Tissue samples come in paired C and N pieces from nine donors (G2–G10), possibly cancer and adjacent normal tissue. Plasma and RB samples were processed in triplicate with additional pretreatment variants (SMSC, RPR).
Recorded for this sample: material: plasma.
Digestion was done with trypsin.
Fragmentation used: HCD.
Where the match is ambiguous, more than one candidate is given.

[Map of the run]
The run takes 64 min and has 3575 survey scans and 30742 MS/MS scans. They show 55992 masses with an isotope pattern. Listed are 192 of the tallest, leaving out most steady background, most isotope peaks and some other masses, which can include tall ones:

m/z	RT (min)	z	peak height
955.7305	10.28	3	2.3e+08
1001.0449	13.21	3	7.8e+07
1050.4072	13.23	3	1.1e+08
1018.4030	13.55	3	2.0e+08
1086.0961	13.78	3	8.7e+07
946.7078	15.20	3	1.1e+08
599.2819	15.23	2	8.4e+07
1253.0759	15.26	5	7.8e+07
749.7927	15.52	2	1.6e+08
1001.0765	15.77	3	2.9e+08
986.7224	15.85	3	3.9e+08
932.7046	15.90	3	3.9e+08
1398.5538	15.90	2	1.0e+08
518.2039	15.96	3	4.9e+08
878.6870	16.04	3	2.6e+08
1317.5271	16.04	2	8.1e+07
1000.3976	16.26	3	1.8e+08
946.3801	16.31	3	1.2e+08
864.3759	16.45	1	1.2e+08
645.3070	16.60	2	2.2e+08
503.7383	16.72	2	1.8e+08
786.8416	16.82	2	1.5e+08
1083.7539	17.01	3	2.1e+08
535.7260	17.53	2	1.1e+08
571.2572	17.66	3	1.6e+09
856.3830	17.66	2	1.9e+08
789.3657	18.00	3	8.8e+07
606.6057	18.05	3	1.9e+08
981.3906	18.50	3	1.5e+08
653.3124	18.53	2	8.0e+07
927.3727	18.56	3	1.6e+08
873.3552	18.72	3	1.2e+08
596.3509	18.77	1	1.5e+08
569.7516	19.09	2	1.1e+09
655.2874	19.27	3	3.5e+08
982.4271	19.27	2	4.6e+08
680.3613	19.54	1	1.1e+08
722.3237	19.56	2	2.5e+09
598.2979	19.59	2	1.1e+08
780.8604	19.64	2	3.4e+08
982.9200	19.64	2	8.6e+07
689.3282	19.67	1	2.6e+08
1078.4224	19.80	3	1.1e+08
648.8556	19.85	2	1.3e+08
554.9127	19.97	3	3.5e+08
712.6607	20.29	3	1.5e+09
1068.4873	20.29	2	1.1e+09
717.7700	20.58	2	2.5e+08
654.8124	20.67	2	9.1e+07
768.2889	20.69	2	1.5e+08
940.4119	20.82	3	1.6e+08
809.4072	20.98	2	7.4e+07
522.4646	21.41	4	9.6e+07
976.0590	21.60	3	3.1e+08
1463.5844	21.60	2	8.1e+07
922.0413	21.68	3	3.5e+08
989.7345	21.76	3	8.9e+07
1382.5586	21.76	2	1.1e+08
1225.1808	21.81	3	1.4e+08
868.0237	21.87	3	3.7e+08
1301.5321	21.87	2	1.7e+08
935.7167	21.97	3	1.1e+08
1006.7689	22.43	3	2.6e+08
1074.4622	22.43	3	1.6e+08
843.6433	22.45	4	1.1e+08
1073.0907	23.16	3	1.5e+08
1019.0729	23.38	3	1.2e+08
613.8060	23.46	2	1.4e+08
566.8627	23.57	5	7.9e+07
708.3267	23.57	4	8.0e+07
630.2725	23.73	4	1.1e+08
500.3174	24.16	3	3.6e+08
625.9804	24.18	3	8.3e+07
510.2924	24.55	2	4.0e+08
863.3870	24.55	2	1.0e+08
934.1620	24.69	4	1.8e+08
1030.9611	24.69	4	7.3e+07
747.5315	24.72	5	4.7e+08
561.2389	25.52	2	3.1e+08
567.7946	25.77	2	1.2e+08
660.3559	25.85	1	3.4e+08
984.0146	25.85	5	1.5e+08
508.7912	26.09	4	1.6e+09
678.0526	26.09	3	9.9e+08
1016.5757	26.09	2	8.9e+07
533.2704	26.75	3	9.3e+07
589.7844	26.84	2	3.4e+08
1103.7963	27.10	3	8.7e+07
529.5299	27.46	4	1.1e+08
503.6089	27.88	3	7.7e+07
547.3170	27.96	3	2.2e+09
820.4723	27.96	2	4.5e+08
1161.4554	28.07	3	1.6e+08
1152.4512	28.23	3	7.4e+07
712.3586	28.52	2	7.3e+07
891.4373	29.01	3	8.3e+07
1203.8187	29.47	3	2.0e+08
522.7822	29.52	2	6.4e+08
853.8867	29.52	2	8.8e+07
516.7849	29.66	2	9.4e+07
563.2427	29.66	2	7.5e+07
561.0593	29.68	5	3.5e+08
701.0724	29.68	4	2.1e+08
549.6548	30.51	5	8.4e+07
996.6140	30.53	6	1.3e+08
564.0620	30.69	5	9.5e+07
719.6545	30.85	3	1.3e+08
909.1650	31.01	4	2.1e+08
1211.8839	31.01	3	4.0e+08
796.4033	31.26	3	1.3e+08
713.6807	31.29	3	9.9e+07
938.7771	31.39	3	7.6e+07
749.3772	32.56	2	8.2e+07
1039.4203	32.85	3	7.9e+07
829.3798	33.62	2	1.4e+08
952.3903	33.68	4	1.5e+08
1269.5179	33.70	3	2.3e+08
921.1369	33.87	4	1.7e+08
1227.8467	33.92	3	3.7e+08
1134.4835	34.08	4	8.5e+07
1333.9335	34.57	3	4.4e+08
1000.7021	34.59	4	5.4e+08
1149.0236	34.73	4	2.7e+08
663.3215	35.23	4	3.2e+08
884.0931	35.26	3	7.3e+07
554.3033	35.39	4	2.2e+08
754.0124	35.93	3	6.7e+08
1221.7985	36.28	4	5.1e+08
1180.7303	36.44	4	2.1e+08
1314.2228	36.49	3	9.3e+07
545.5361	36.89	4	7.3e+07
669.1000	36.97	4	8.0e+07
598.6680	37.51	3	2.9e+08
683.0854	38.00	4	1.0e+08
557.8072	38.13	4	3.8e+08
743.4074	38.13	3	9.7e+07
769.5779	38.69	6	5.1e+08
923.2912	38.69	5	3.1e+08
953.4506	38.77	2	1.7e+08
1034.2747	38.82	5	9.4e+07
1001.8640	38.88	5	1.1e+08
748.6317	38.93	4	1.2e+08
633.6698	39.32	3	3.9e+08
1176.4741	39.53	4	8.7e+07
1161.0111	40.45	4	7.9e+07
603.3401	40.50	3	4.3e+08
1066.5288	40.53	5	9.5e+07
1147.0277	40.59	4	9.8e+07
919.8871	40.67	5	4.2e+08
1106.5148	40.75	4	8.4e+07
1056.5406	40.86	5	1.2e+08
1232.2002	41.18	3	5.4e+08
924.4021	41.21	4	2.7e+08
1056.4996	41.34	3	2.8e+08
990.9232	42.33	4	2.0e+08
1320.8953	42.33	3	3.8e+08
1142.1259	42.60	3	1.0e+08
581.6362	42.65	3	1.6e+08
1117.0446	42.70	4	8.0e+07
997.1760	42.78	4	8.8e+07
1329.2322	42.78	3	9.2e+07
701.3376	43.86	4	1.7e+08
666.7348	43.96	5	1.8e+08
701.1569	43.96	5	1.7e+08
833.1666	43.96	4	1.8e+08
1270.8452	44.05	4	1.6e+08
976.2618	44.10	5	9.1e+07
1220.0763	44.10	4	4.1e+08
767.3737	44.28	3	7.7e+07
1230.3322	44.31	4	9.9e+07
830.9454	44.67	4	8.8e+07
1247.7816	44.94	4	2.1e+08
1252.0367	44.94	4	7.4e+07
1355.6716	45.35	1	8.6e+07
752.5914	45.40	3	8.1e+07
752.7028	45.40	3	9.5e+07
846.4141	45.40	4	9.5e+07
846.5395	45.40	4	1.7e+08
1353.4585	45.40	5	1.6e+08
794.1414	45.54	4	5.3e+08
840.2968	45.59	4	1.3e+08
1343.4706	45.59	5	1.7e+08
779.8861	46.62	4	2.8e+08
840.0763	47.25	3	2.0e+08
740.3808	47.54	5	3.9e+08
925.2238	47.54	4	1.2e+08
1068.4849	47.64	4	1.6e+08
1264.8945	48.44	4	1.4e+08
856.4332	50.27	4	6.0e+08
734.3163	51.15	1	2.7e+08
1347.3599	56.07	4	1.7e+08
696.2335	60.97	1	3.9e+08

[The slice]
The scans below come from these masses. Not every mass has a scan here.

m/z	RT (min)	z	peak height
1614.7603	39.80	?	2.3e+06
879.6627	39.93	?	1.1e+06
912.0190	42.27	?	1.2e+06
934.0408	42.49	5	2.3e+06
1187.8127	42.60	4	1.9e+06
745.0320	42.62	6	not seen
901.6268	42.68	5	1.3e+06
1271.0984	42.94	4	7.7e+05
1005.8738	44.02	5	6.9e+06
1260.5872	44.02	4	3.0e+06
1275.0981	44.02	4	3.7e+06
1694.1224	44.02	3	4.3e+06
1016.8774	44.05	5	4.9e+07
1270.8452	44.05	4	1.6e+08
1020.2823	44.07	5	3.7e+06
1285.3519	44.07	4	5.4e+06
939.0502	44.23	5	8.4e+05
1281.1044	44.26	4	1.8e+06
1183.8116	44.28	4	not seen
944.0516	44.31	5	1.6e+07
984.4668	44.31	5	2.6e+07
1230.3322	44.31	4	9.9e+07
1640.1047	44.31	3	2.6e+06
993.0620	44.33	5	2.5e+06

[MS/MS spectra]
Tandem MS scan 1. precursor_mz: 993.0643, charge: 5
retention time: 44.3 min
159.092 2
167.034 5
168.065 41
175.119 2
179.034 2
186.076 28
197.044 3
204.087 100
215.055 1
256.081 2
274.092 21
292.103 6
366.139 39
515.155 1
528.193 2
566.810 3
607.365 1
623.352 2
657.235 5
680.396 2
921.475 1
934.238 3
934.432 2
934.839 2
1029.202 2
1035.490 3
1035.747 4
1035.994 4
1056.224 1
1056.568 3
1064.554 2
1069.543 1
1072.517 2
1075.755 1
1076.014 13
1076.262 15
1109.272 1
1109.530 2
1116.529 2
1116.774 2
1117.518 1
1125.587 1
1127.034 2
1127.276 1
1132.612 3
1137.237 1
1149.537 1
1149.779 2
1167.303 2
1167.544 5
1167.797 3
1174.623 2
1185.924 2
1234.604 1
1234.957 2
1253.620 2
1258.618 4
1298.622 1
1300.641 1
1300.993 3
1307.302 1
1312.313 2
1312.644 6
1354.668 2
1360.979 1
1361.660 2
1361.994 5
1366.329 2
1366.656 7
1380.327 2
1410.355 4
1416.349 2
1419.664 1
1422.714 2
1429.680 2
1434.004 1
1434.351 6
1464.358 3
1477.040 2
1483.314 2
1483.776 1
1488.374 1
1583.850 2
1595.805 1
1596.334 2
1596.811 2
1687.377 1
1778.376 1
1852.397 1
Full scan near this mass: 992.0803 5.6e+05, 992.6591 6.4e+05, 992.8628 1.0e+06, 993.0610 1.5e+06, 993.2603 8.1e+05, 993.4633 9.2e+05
Explained peaks: no ion series assigned
ID: unidentified

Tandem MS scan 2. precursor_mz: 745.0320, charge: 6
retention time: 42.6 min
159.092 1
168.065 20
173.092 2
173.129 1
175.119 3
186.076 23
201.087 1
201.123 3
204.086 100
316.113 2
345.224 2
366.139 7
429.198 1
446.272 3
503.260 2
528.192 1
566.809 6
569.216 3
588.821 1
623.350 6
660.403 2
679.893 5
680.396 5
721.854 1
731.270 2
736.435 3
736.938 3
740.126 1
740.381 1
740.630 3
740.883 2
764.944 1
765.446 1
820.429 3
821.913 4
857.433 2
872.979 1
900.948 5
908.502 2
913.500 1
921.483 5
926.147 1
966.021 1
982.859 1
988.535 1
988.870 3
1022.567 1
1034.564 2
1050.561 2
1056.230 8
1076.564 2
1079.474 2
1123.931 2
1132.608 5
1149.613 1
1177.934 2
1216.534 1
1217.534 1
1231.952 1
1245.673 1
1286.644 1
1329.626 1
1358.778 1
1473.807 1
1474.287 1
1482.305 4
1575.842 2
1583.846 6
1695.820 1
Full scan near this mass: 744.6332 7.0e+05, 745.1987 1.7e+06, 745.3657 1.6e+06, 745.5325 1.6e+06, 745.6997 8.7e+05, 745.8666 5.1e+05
Explained peaks:
175.119,y1
345.224,y3
446.272,y4
660.403,y6
820.429,y7
921.483,y8
1034.564,y9
201.123,b2
1132.608,b10
566.809,b10 2+
623.350,b11 2+
1358.778,b12
679.893,b12 2+
736.435,b13 2+
764.944,b14 2+
872.979,b16 2+
908.502,b17 2+
173.129,a2
168.065,HexNAc-2H2O
186.076,HexNAc-H2O
204.086,HexNAc
366.139,HexHexNAc
528.192,Hex2HexNAc
988.535,Y0 3+
1056.230,Y1 3+
1123.931,Y2 3+
1177.934,Y3 3+
1231.952,Y4 3+
1482.305,Y0 2+
1583.846,Y1 2+
173.092,internal EA-CO
201.087,internal EA
429.198,internal ALED
680.396,b12 2+ M+1
736.938,b13 2+ M+1
765.446,b14 2+ M+1
988.870,Y0 3+ M+1
ID: LSLHRPALEDLLLGSEAN(HexNAc5Hex3)LTC(cam)TLTGLR
Posterior probability: 0.90

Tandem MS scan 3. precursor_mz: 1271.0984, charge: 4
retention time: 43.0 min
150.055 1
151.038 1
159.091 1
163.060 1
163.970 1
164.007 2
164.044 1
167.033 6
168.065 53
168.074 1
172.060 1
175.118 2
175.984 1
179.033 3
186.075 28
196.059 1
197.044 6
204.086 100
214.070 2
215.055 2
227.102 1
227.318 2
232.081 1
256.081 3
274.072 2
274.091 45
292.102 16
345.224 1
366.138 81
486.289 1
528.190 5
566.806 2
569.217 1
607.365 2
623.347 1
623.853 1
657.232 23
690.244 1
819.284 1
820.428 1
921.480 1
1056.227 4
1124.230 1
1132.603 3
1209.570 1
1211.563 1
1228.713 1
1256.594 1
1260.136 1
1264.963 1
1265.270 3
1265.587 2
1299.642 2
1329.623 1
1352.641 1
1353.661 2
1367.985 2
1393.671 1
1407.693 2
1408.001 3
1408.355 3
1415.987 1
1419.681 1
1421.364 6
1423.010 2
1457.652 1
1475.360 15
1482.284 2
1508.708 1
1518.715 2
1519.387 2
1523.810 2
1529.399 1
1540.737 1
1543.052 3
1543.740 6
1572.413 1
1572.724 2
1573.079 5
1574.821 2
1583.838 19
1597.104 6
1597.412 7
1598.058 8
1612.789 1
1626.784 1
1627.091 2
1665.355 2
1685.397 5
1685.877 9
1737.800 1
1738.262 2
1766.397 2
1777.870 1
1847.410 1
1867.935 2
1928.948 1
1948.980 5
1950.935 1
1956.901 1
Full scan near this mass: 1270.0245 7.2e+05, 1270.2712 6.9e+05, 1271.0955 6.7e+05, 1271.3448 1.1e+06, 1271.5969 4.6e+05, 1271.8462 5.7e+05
Explained peaks:
175.118,y1
345.224,y3
820.428,y7
921.480,y8
607.365,b5
1132.603,b10
566.806,b10 2+
623.347,b11 2+
168.065,HexNAc-2H2O
186.075,HexNAc-H2O
204.086,HexNAc
274.091,NeuAc-H2O
292.102,NeuAc
366.138,HexHexNAc
528.190,Hex2HexNAc
657.232,HexHexNAcNeuAc
1056.227,Y1 3+
1482.284,Y0 2+
1583.838,Y1 2+
1766.397,Y3 2+
1847.410,Y4 2+
623.853,b11 2+ M+1
ID: LSLHRPALEDLLLGSEAN(HexNAc5Hex5NeuAc1)LTC(cam)TLTGLR selected as M+1
Posterior probability: 0.90

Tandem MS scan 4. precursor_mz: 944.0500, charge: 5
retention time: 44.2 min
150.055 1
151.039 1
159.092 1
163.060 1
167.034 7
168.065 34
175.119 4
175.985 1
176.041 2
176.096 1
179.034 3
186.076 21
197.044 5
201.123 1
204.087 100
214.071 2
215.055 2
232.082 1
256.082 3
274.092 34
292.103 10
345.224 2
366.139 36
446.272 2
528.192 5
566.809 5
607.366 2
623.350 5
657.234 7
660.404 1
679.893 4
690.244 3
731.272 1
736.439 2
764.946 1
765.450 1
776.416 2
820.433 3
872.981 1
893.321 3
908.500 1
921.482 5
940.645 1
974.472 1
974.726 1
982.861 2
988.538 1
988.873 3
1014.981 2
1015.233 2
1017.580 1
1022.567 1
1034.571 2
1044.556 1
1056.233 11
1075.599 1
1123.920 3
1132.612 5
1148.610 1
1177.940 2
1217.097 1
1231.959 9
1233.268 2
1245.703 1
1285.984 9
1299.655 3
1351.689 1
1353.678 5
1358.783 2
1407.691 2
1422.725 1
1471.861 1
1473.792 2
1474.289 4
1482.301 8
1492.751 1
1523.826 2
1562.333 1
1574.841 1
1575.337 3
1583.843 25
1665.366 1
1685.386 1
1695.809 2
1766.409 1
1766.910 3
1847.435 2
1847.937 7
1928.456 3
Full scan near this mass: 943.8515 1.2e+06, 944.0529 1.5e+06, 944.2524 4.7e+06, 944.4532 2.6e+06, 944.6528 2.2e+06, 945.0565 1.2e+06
Explained peaks:
175.119,y1
345.224,y3
446.272,y4
660.404,y6
820.433,y7
921.482,y8
1034.571,y9
1148.610,y10
1492.751,y14
201.123,b2
607.366,b5
1017.580,b9
1132.612,b10
566.809,b10 2+
1245.703,b11
623.350,b11 2+
1358.783,b12
679.893,b12 2+
1471.861,b13
736.439,b13 2+
764.946,b14 2+
872.981,b16 2+
908.500,b17 2+
168.065,HexNAc-2H2O
186.076,HexNAc-H2O
204.087,HexNAc
274.092,NeuAc-H2O
292.103,NeuAc
366.139,HexHexNAc
528.192,Hex2HexNAc
657.234,HexHexNAcNeuAc
988.538,Y0 3+
1056.233,Y1 3+
1123.920,Y2 3+
1177.940,Y3 3+
1231.959,Y4 3+
1285.984,Y5 3+
1482.301,Y0 2+
1583.843,Y1 2+
1685.386,Y2 2+
1766.409,Y3 2+
1847.435,Y4 2+
1928.456,Y5 2+
765.450,b14 2+ M+1
988.873,Y0 3+ M+1
1766.910,Y3 2+ M+1
1847.937,Y4 2+ M+1
ID: LSLHRPALEDLLLGSEAN(HexNAc4Hex4NeuAc1)LTC(cam)TLTGLR selected as M+1
Posterior probability: 0.90

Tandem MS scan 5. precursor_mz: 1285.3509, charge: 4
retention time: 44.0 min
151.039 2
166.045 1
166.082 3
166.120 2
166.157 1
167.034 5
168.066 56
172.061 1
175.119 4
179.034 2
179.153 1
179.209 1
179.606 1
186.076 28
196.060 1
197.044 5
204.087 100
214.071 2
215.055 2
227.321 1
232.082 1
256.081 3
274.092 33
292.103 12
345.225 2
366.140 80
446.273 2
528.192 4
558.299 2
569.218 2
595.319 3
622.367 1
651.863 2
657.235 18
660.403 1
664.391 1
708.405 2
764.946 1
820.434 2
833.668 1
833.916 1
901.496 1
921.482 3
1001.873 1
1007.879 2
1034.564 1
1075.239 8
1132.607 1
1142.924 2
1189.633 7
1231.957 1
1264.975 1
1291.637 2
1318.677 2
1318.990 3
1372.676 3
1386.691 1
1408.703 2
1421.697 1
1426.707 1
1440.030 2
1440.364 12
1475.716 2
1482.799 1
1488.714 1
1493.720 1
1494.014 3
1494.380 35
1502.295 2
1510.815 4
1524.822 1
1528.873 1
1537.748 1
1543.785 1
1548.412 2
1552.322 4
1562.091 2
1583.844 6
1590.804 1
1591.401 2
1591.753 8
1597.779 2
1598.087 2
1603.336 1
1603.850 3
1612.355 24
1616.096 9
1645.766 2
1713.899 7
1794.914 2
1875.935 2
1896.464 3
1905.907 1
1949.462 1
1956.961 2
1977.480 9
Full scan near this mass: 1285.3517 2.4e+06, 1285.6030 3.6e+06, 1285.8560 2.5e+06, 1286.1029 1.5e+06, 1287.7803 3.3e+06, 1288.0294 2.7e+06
Explained peaks:
175.119,y1
345.225,y3
446.273,y4
660.403,y6
820.434,y7
921.482,y8
1034.564,y9
1132.607,b10
1528.873,b14
764.946,b14 2+
1475.716,y14-NH3
558.299,b10-NH3 2+
168.066,HexNAc-2H2O
186.076,HexNAc-H2O
204.087,HexNAc
366.140,HexHexNAc
528.192,Hex2HexNAc
1231.957,Y4 3+
1583.844,Y1 2+
ID: LSLHRPALEDLLLGSEANLTC(cam)TLTGLR carrying about 2175 Da of N-glycan of unsettled composition
Posterior probability: 0.90

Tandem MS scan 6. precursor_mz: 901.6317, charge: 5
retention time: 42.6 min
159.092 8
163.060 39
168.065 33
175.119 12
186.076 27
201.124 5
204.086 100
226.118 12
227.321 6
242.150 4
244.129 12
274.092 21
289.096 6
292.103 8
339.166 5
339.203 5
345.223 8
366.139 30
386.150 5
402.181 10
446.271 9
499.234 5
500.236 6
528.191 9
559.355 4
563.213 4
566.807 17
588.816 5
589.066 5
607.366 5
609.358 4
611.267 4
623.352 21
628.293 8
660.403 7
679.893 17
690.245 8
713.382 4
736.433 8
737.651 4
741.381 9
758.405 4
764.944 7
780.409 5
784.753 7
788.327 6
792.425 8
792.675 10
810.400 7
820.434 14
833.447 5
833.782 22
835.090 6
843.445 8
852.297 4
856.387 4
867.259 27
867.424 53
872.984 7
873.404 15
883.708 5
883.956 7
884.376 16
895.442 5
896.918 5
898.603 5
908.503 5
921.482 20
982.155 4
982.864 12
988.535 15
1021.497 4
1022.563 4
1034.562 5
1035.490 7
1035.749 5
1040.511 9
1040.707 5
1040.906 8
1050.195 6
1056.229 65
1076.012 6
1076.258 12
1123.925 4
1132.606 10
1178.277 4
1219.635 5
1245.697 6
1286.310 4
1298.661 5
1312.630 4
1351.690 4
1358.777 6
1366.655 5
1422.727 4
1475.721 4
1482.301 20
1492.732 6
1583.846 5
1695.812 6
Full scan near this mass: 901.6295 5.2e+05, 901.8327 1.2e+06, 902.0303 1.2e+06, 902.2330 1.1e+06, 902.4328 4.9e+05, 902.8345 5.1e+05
Explained peaks:
175.119,y1
345.223,y3
446.271,y4
559.355,y5
660.403,y6
820.434,y7
921.482,y8
1034.562,y9
1219.635,y11
1492.732,y14
201.124,b2
607.366,b5
1132.606,b10
566.807,b10 2+
1245.697,b11
623.352,b11 2+
1358.777,b12
679.893,b12 2+
736.433,b13 2+
764.944,b14 2+
872.984,b16 2+
908.503,b17 2+
1475.721,y14-NH3
168.065,HexNAc-2H2O
186.076,HexNAc-H2O
204.086,HexNAc
366.139,HexHexNAc
528.191,Hex2HexNAc
792.425,Y1 4+
883.708,Y3 4+
988.535,Y0 3+
1056.229,Y1 3+
1123.925,Y2 3+
1482.301,Y0 2+
1583.846,Y1 2+
792.675,Y1 4+ M+1
883.956,Y3 4+ M+1
ID: LSLHRPALEDLLLGSEANLTC(cam)TLTGLR carrying about 1541 Da of N-glycan of unsettled composition
Posterior probability: 0.90

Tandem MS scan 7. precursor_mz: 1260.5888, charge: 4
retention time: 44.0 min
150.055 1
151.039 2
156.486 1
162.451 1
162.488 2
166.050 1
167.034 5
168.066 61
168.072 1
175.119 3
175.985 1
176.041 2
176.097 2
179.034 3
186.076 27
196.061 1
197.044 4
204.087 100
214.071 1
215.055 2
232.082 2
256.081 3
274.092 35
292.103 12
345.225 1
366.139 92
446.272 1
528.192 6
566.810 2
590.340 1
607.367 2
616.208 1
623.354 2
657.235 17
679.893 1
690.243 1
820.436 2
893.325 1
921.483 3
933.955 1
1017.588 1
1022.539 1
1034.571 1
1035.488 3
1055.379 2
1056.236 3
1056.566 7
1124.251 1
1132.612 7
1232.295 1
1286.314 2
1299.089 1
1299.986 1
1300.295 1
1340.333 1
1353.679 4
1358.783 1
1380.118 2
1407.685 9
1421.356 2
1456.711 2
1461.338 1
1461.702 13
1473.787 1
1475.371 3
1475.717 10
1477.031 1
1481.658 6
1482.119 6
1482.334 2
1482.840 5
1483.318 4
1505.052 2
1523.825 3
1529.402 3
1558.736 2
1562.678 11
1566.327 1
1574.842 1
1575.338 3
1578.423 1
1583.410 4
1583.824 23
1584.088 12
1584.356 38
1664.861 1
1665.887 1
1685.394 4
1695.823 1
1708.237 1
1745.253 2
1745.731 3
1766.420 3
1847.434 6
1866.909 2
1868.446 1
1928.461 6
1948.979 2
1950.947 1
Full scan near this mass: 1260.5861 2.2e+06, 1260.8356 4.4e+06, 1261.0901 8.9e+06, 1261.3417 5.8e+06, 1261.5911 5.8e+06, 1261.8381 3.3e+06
Explained peaks:
175.119,y1
345.225,y3
446.272,y4
820.436,y7
921.483,y8
1034.571,y9
607.367,b5
1017.588,b9
1132.612,b10
566.810,b10 2+
623.354,b11 2+
1358.783,b12
679.893,b12 2+
1475.717,y14-NH3
590.340,b5-NH3
168.066,HexNAc-2H2O
186.076,HexNAc-H2O
204.087,HexNAc
274.092,NeuAc-H2O
292.103,NeuAc
366.139,HexHexNAc
528.192,Hex2HexNAc
657.235,HexHexNAcNeuAc
1056.236,Y1 3+
1685.394,Y2 2+
1766.420,Y3 2+
1847.434,Y4 2+
1928.461,Y5 2+
1056.566,Y1 3+ M+1
ID: LSLHRPALEDLLLGSEAN(HexNAc4Hex6NeuAc1)LTC(cam)TLTGLR
Posterior probability: 0.90

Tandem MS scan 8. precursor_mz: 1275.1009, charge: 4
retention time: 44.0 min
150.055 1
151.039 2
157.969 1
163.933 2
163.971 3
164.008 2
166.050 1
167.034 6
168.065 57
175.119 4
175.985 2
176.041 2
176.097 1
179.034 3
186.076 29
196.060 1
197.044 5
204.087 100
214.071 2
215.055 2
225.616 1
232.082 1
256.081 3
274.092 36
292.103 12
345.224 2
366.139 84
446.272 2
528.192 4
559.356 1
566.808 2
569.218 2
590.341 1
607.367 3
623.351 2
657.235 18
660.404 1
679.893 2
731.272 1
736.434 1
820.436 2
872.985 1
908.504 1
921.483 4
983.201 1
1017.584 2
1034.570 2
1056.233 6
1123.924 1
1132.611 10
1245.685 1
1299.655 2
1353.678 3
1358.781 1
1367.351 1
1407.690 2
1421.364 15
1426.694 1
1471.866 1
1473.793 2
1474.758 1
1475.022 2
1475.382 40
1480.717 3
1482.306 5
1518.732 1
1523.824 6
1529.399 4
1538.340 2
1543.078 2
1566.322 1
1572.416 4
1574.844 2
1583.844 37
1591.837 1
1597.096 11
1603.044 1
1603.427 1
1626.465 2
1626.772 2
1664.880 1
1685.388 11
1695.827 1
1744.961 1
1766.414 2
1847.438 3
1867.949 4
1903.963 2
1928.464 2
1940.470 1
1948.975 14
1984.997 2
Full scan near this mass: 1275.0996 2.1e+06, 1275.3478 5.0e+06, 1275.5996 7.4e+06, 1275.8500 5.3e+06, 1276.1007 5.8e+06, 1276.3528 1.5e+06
Explained peaks:
175.119,y1
345.224,y3
446.272,y4
559.356,y5
660.404,y6
820.436,y7
921.483,y8
1034.570,y9
607.367,b5
1017.584,b9
1132.611,b10
566.808,b10 2+
1245.685,b11
623.351,b11 2+
1358.781,b12
679.893,b12 2+
1471.866,b13
736.434,b13 2+
1744.961,b16
872.985,b16 2+
908.504,b17 2+
590.341,b5-NH3
168.065,HexNAc-2H2O
186.076,HexNAc-H2O
204.087,HexNAc
366.139,HexHexNAc
528.192,Hex2HexNAc
1056.233,Y1 3+
1123.924,Y2 3+
1482.306,Y0 2+
1583.844,Y1 2+
1685.388,Y2 2+
1766.414,Y3 2+
1847.438,Y4 2+
1928.464,Y5 2+
ID: LSLHRPALEDLLLGSEANLTC(cam)TLTGLR carrying about 2134 Da of N-glycan of unsettled composition
Posterior probability: 0.90

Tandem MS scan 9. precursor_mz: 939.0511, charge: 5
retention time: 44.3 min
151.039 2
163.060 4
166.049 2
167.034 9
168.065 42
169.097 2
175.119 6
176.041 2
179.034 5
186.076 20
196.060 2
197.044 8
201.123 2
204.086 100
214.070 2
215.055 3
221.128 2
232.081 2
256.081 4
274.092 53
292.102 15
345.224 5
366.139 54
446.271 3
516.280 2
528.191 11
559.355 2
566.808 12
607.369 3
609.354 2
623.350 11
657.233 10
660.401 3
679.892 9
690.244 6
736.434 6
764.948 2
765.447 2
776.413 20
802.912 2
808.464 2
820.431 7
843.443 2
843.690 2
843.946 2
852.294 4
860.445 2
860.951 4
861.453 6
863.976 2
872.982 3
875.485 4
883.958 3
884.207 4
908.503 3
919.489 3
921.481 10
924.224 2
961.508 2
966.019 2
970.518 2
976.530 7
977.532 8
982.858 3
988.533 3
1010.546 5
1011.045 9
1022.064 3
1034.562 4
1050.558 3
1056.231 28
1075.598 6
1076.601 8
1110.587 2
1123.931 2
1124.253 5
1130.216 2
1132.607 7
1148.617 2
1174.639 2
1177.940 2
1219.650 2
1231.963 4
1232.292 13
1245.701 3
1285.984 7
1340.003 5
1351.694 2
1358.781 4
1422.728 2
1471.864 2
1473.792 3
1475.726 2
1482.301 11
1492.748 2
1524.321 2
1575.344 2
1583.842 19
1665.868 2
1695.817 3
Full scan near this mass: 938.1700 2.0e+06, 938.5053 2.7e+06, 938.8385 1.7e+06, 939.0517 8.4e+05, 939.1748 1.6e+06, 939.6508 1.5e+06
Explained peaks:
175.119,y1
345.224,y3
446.271,y4
559.355,y5
660.401,y6
820.431,y7
921.481,y8
1034.562,y9
1148.617,y10
1219.650,y11
1492.748,y14
201.123,b2
607.369,b5
1132.607,b10
566.808,b10 2+
1245.701,b11
623.350,b11 2+
1358.781,b12
679.892,b12 2+
1471.864,b13
736.434,b13 2+
764.948,b14 2+
808.464,b15 2+
872.982,b16 2+
908.503,b17 2+
1022.064,b19 2+
1475.726,y14-NH3
863.976,b16-H2O 2+
168.065,HexNAc-2H2O
186.076,HexNAc-H2O
204.086,HexNAc
366.139,HexHexNAc
528.191,Hex2HexNAc
924.224,Y4 4+
988.533,Y0 3+
1056.231,Y1 3+
1123.931,Y2 3+
1177.940,Y3 3+
1231.963,Y4 3+
1285.984,Y5 3+
1482.301,Y0 2+
1583.842,Y1 2+
169.097,internal PA
765.447,b14 2+ M+1
1232.292,Y4 3+ M+1
ID: LSLHRPALEDLLLGSEANLTC(cam)TLTGLR with an N-glycan of about 1728 Da, composition not settled
Posterior probability: 0.90

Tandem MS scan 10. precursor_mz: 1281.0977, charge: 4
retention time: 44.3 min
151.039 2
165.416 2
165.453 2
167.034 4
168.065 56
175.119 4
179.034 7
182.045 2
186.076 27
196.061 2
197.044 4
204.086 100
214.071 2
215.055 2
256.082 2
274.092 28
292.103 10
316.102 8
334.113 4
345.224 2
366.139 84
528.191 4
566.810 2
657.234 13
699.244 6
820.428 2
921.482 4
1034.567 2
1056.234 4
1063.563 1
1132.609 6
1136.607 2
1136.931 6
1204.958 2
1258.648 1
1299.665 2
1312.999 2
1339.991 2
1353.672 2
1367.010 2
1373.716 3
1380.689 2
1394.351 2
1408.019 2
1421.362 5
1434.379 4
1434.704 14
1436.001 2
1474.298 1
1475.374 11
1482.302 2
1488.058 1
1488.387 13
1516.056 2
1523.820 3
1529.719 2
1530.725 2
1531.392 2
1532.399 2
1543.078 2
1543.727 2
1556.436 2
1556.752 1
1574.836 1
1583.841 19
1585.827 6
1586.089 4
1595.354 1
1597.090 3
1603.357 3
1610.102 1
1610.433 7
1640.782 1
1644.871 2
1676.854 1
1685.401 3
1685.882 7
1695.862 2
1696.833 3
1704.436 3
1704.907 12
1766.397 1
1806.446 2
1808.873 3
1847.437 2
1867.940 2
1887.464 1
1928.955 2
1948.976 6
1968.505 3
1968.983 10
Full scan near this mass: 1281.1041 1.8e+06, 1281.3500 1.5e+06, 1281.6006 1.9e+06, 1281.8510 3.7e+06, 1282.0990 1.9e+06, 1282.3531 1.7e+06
Explained peaks:
175.119,y1
345.224,y3
820.428,y7
921.482,y8
1034.567,y9
1132.609,b10
566.810,b10 2+
168.065,HexNAc-2H2O
186.076,HexNAc-H2O
204.086,HexNAc
274.092,NeuAc-H2O
292.103,NeuAc
366.139,HexHexNAc
528.191,Hex2HexNAc
657.234,HexHexNAcNeuAc
1056.234,Y1 3+
1482.302,Y0 2+
1583.841,Y1 2+
1766.397,Y3 2+
1847.437,Y4 2+
ID: LSLHRPALEDLLLGSEANLTC(cam)TLTGLR carrying about 2158 Da of N-glycan of unsettled composition
Posterior probability: 0.90

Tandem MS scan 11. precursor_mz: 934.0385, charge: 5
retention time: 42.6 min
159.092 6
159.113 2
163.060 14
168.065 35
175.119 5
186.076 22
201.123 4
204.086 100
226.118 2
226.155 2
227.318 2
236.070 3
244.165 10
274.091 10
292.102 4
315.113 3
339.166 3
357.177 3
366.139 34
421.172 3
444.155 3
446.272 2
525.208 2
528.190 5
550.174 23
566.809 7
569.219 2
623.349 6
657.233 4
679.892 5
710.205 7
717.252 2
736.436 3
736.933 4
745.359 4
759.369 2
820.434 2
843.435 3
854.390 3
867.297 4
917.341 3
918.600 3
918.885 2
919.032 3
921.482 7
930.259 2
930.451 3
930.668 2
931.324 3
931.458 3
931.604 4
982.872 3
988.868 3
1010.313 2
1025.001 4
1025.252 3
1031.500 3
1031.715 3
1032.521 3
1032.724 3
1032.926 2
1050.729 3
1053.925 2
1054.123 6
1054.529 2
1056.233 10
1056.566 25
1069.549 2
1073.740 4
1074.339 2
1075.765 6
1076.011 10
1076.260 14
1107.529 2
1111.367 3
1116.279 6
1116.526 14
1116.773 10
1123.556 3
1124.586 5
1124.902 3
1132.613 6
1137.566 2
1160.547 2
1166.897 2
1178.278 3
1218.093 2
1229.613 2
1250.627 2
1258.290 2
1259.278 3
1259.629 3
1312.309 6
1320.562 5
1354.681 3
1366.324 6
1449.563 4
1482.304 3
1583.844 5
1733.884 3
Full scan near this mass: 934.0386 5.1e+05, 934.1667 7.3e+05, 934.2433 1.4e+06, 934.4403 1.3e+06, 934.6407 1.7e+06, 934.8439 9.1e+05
Explained peaks:
175.119,y1
446.272,y4
820.434,y7
921.482,y8
201.123,b2
1132.613,b10
566.809,b10 2+
623.349,b11 2+
679.892,b12 2+
736.436,b13 2+
168.065,HexNAc-2H2O
186.076,HexNAc-H2O
204.086,HexNAc
366.139,HexHexNAc
528.190,Hex2HexNAc
1056.233,Y1 3+
1482.304,Y0 2+
1583.844,Y1 2+
736.933,b13 2+ M+1
1056.566,Y1 3+ M+1
ID: LSLHRPALEDLLLGSEANLTC(cam)TLTGLR with an N-glycan of about 1703 Da, composition not settled
Posterior probability: 0.90

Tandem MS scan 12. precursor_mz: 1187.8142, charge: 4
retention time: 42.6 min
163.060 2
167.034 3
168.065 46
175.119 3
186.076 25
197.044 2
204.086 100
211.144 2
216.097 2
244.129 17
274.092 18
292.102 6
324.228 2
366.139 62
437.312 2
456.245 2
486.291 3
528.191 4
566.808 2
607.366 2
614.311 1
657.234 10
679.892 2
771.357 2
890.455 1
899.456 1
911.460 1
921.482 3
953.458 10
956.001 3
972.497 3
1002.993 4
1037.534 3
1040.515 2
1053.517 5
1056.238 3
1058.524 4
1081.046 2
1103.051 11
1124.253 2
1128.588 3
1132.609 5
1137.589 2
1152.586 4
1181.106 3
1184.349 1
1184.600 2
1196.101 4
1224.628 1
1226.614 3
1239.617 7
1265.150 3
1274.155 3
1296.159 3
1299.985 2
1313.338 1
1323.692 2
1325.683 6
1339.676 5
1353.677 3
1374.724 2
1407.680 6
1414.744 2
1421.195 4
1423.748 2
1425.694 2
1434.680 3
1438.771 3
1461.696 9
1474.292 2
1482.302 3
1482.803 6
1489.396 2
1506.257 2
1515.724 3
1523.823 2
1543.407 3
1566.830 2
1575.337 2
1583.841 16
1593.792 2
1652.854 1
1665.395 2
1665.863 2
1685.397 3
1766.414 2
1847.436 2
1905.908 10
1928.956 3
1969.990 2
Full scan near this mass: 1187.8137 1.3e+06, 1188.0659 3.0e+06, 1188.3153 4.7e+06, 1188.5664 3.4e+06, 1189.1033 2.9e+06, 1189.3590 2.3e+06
Explained peaks:
175.119,y1
921.482,y8
607.366,b5
1132.609,b10
566.808,b10 2+
679.892,b12 2+
168.065,HexNAc-2H2O
186.076,HexNAc-H2O
204.086,HexNAc
366.139,HexHexNAc
528.191,Hex2HexNAc
1056.238,Y1 3+
1482.302,Y0 2+
1583.841,Y1 2+
1766.414,Y3 2+
1847.436,Y4 2+
1482.803,Y0 2+ M+1
ID: LSLHRPALEDLLLGSEANLTC(cam)TLTGLR carrying about 1785 Da of N-glycan of unsettled composition
Posterior probability: 0.90

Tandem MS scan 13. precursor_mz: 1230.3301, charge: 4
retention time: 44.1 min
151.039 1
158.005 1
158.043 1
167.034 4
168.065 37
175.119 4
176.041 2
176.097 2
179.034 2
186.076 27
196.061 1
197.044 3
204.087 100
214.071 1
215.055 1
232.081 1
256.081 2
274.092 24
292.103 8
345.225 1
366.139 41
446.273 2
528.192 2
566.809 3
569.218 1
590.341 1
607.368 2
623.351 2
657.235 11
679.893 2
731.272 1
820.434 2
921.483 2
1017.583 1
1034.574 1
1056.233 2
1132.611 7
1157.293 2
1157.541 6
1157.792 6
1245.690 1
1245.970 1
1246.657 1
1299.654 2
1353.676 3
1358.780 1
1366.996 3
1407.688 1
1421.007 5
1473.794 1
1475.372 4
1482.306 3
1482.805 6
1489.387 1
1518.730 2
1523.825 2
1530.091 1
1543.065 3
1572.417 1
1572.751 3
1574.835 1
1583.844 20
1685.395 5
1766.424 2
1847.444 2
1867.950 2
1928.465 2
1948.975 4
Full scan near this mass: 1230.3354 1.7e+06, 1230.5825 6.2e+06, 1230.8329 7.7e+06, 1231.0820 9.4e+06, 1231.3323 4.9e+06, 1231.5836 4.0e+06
Explained peaks:
175.119,y1
345.225,y3
446.273,y4
820.434,y7
921.483,y8
1034.574,y9
607.368,b5
1017.583,b9
1132.611,b10
566.809,b10 2+
1245.690,b11
623.351,b11 2+
1358.780,b12
679.893,b12 2+
590.341,b5-NH3
168.065,HexNAc-2H2O
186.076,HexNAc-H2O
204.087,HexNAc
274.092,NeuAc-H2O
292.103,NeuAc
366.139,HexHexNAc
528.192,Hex2HexNAc
657.235,HexHexNAcNeuAc
1056.233,Y1 3+
1482.306,Y0 2+
1583.844,Y1 2+
1685.395,Y2 2+
1766.424,Y3 2+
1847.444,Y4 2+
1928.465,Y5 2+
1482.805,Y0 2+ M+1
ID: LSLHRPALEDLLLGSEAN(HexNAc5Hex4NeuAc1)LTC(cam)TLTGLR
Posterior probability: 0.90

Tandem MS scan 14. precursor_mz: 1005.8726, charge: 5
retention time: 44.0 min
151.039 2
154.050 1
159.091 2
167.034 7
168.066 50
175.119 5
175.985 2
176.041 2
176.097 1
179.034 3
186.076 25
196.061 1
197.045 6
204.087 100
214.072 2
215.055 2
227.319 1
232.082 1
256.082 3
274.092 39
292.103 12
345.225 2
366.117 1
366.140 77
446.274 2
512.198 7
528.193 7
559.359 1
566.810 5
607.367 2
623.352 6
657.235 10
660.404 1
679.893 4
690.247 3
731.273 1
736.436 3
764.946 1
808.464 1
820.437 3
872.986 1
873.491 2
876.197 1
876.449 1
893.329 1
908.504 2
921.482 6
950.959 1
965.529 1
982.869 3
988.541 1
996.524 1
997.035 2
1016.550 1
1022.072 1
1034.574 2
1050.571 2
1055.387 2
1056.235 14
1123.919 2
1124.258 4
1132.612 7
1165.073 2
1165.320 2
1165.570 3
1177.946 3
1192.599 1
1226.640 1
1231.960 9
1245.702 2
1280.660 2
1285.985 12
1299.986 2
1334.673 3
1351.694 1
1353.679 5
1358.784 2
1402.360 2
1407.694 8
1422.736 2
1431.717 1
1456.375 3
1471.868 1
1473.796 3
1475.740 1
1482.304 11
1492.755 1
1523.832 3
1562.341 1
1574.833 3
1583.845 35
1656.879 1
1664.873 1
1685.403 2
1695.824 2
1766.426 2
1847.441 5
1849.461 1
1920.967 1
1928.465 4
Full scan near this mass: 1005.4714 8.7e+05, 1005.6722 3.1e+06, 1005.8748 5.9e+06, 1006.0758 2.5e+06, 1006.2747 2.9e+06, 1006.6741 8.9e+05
Explained peaks:
175.119,y1
345.225,y3
446.274,y4
559.359,y5
660.404,y6
820.437,y7
921.482,y8
1034.574,y9
1492.755,y14
607.367,b5
1132.612,b10
566.810,b10 2+
1245.702,b11
623.352,b11 2+
1358.784,b12
679.893,b12 2+
1471.868,b13
736.436,b13 2+
764.946,b14 2+
808.464,b15 2+
872.986,b16 2+
908.504,b17 2+
965.529,b18 2+
1022.072,b19 2+
1016.550,y9-H2O
168.066,HexNAc-2H2O
186.076,HexNAc-H2O
204.087,HexNAc
274.092,NeuAc-H2O
292.103,NeuAc
366.140,HexHexNAc
512.198,HexHexNAcFuc
528.193,Hex2HexNAc
657.235,HexHexNAcNeuAc
988.541,Y0 3+
1056.235,Y1 3+
1123.919,Y2 3+
1177.946,Y3 3+
1231.960,Y4 3+
1285.985,Y5 3+
1482.304,Y0 2+
1583.845,Y1 2+
1656.879,Y1+Fuc 2+
1685.403,Y2 2+
1766.426,Y3 2+
1847.441,Y4 2+
1928.465,Y5 2+
873.491,b16 2+ M+1
1124.258,Y2 3+ M+1
ID: LSLHRPALEDLLLGSEAN(HexNAc4Hex5Fuc1NeuAc1)LTC(cam)TLTGLR selected as M+2
Posterior probability: 0.90

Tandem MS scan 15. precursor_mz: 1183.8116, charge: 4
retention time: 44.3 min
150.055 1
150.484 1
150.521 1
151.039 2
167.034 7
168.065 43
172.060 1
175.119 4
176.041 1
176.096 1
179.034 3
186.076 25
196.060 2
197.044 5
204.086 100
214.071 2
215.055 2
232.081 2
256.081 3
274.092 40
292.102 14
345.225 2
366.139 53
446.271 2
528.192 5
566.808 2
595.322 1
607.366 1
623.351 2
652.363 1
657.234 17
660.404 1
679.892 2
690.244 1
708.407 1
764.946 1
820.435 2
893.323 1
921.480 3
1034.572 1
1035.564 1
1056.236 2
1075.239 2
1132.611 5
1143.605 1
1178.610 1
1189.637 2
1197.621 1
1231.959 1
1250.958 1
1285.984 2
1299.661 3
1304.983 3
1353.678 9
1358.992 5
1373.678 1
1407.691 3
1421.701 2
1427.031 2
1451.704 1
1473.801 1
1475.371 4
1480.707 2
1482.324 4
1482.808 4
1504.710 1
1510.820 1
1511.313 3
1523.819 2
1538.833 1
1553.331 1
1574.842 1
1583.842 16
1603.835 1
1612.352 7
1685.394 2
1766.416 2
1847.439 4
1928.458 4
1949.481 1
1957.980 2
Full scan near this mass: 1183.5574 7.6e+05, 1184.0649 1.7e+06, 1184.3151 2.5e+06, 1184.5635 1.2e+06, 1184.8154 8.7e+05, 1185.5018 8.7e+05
Explained peaks:
175.119,y1
345.225,y3
446.271,y4
660.404,y6
820.435,y7
921.480,y8
1034.572,y9
607.366,b5
1132.611,b10
566.808,b10 2+
623.351,b11 2+
679.892,b12 2+
764.946,b14 2+
1143.605,b21-H2O 2+
168.065,HexNAc-2H2O
186.076,HexNAc-H2O
204.086,HexNAc
366.139,HexHexNAc
528.192,Hex2HexNAc
1056.236,Y1 3+
1231.959,Y4 3+
1285.984,Y5 3+
1583.842,Y1 2+
1685.394,Y2 2+
1766.416,Y3 2+
1847.439,Y4 2+
1928.458,Y5 2+
ID: LSLHRPALEDLLLGSEANLTC(cam)TLTGLR with an N-glycan of about 1769 Da, composition not settled
Posterior probability: 0.90

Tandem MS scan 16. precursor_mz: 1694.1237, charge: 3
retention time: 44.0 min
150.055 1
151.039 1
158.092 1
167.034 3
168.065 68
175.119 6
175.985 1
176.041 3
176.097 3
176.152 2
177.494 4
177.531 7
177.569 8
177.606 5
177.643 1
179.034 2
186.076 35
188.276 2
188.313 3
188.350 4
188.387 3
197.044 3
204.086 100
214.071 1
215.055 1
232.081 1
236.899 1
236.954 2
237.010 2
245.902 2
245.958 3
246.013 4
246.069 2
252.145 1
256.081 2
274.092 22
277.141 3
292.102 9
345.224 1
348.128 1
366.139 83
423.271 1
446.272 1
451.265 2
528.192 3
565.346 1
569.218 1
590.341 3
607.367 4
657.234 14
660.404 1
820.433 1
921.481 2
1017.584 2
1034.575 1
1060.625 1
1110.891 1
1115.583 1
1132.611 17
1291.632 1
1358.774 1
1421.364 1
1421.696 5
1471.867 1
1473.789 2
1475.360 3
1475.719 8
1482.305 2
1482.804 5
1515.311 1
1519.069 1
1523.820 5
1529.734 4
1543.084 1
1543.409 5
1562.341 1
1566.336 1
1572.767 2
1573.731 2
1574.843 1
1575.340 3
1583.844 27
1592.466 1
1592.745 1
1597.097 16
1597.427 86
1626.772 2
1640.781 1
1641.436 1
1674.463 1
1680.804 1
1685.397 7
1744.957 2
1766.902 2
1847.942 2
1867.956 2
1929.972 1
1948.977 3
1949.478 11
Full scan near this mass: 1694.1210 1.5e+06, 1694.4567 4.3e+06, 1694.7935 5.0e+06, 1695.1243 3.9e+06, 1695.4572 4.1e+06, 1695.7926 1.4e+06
Explained peaks:
175.119,y1
345.224,y3
446.272,y4
660.404,y6
820.433,y7
921.481,y8
451.265,b4
607.367,b5
1017.584,b9
1132.611,b10
1358.774,b12
1471.867,b13
1744.957,b16
158.092,y1-NH3
1475.719,y14-NH3
590.341,b5-NH3
1115.583,b10-NH3
423.271,a4
168.065,HexNAc-2H2O
186.076,HexNAc-H2O
204.086,HexNAc
274.092,NeuAc-H2O
292.102,NeuAc
366.139,HexHexNAc
528.192,Hex2HexNAc
657.234,HexHexNAcNeuAc
1482.305,Y0 2+
1583.844,Y1 2+
1482.804,Y0 2+ M+1
ID: LSLHRPALEDLLLGSEAN(HexNAc5Hex5NeuAc1)LTC(cam)TLTGLR
Posterior probability: 0.90

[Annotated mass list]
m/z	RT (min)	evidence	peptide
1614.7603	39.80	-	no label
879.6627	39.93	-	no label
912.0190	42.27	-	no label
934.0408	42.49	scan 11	LSLHRPALEDLLLGSEANLTC(cam)TLTGLR, glycosylated (about 1703 Da of glycan, composition uncertain)
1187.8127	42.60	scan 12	LSLHRPALEDLLLGSEANLTC(cam)TLTGLR with an N-glycan of about 1785 Da, composition not settled
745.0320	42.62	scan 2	LSLHRPALEDLLLGSEAN(HexNAc5Hex3)LTC(cam)TLTGLR
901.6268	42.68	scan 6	LSLHRPALEDLLLGSEANLTC(cam)TLTGLR, glycosylated (about 1541 Da of glycan, composition uncertain)
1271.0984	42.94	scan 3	LSLHRPALEDLLLGSEAN(HexNAc5Hex5NeuAc1)LTC(cam)TLTGLR selected as M+1
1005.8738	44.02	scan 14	LSLHRPALEDLLLGSEAN(HexNAc4Hex5Fuc1NeuAc1)LTC(cam)TLTGLR selected as M+2
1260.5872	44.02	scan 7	LSLHRPALEDLLLGSEAN(HexNAc4Hex6NeuAc1)LTC(cam)TLTGLR
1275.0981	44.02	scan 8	LSLHRPALEDLLLGSEANLTC(cam)TLTGLR plus an N-glycan near 2134 Da; its composition is open
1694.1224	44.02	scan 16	LSLHRPALEDLLLGSEAN(HexNAc5Hex5NeuAc1)LTC(cam)TLTGLR
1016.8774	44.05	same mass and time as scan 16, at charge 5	LSLHRPALEDLLLGSEAN(HexNAc5Hex5NeuAc1)LTC(cam)TLTGLR
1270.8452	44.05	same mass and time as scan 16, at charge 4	LSLHRPALEDLLLGSEAN(HexNAc5Hex5NeuAc1)LTC(cam)TLTGLR
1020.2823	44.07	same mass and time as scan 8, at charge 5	LSLHRPALEDLLLGSEANLTC(cam)TLTGLR, glycosylated (about 2134 Da of glycan, composition uncertain)
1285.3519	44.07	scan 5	LSLHRPALEDLLLGSEANLTC(cam)TLTGLR carrying about 2175 Da of N-glycan of unsettled composition
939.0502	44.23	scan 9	LSLHRPALEDLLLGSEANLTC(cam)TLTGLR plus an N-glycan near 1728 Da; its composition is open
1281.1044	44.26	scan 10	LSLHRPALEDLLLGSEANLTC(cam)TLTGLR with an N-glycan of about 2158 Da, composition not settled
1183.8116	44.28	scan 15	LSLHRPALEDLLLGSEANLTC(cam)TLTGLR carrying about 1769 Da of N-glycan of unsettled composition
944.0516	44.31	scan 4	LSLHRPALEDLLLGSEAN(HexNAc4Hex4NeuAc1)LTC(cam)TLTGLR selected as M+1
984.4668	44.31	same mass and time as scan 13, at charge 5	LSLHRPALEDLLLGSEAN(HexNAc5Hex4NeuAc1)LTC(cam)TLTGLR
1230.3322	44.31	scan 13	LSLHRPALEDLLLGSEAN(HexNAc5Hex4NeuAc1)LTC(cam)TLTGLR
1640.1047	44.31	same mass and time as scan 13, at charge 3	LSLHRPALEDLLLGSEAN(HexNAc5Hex4NeuAc1)LTC(cam)TLTGLR
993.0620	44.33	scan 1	no label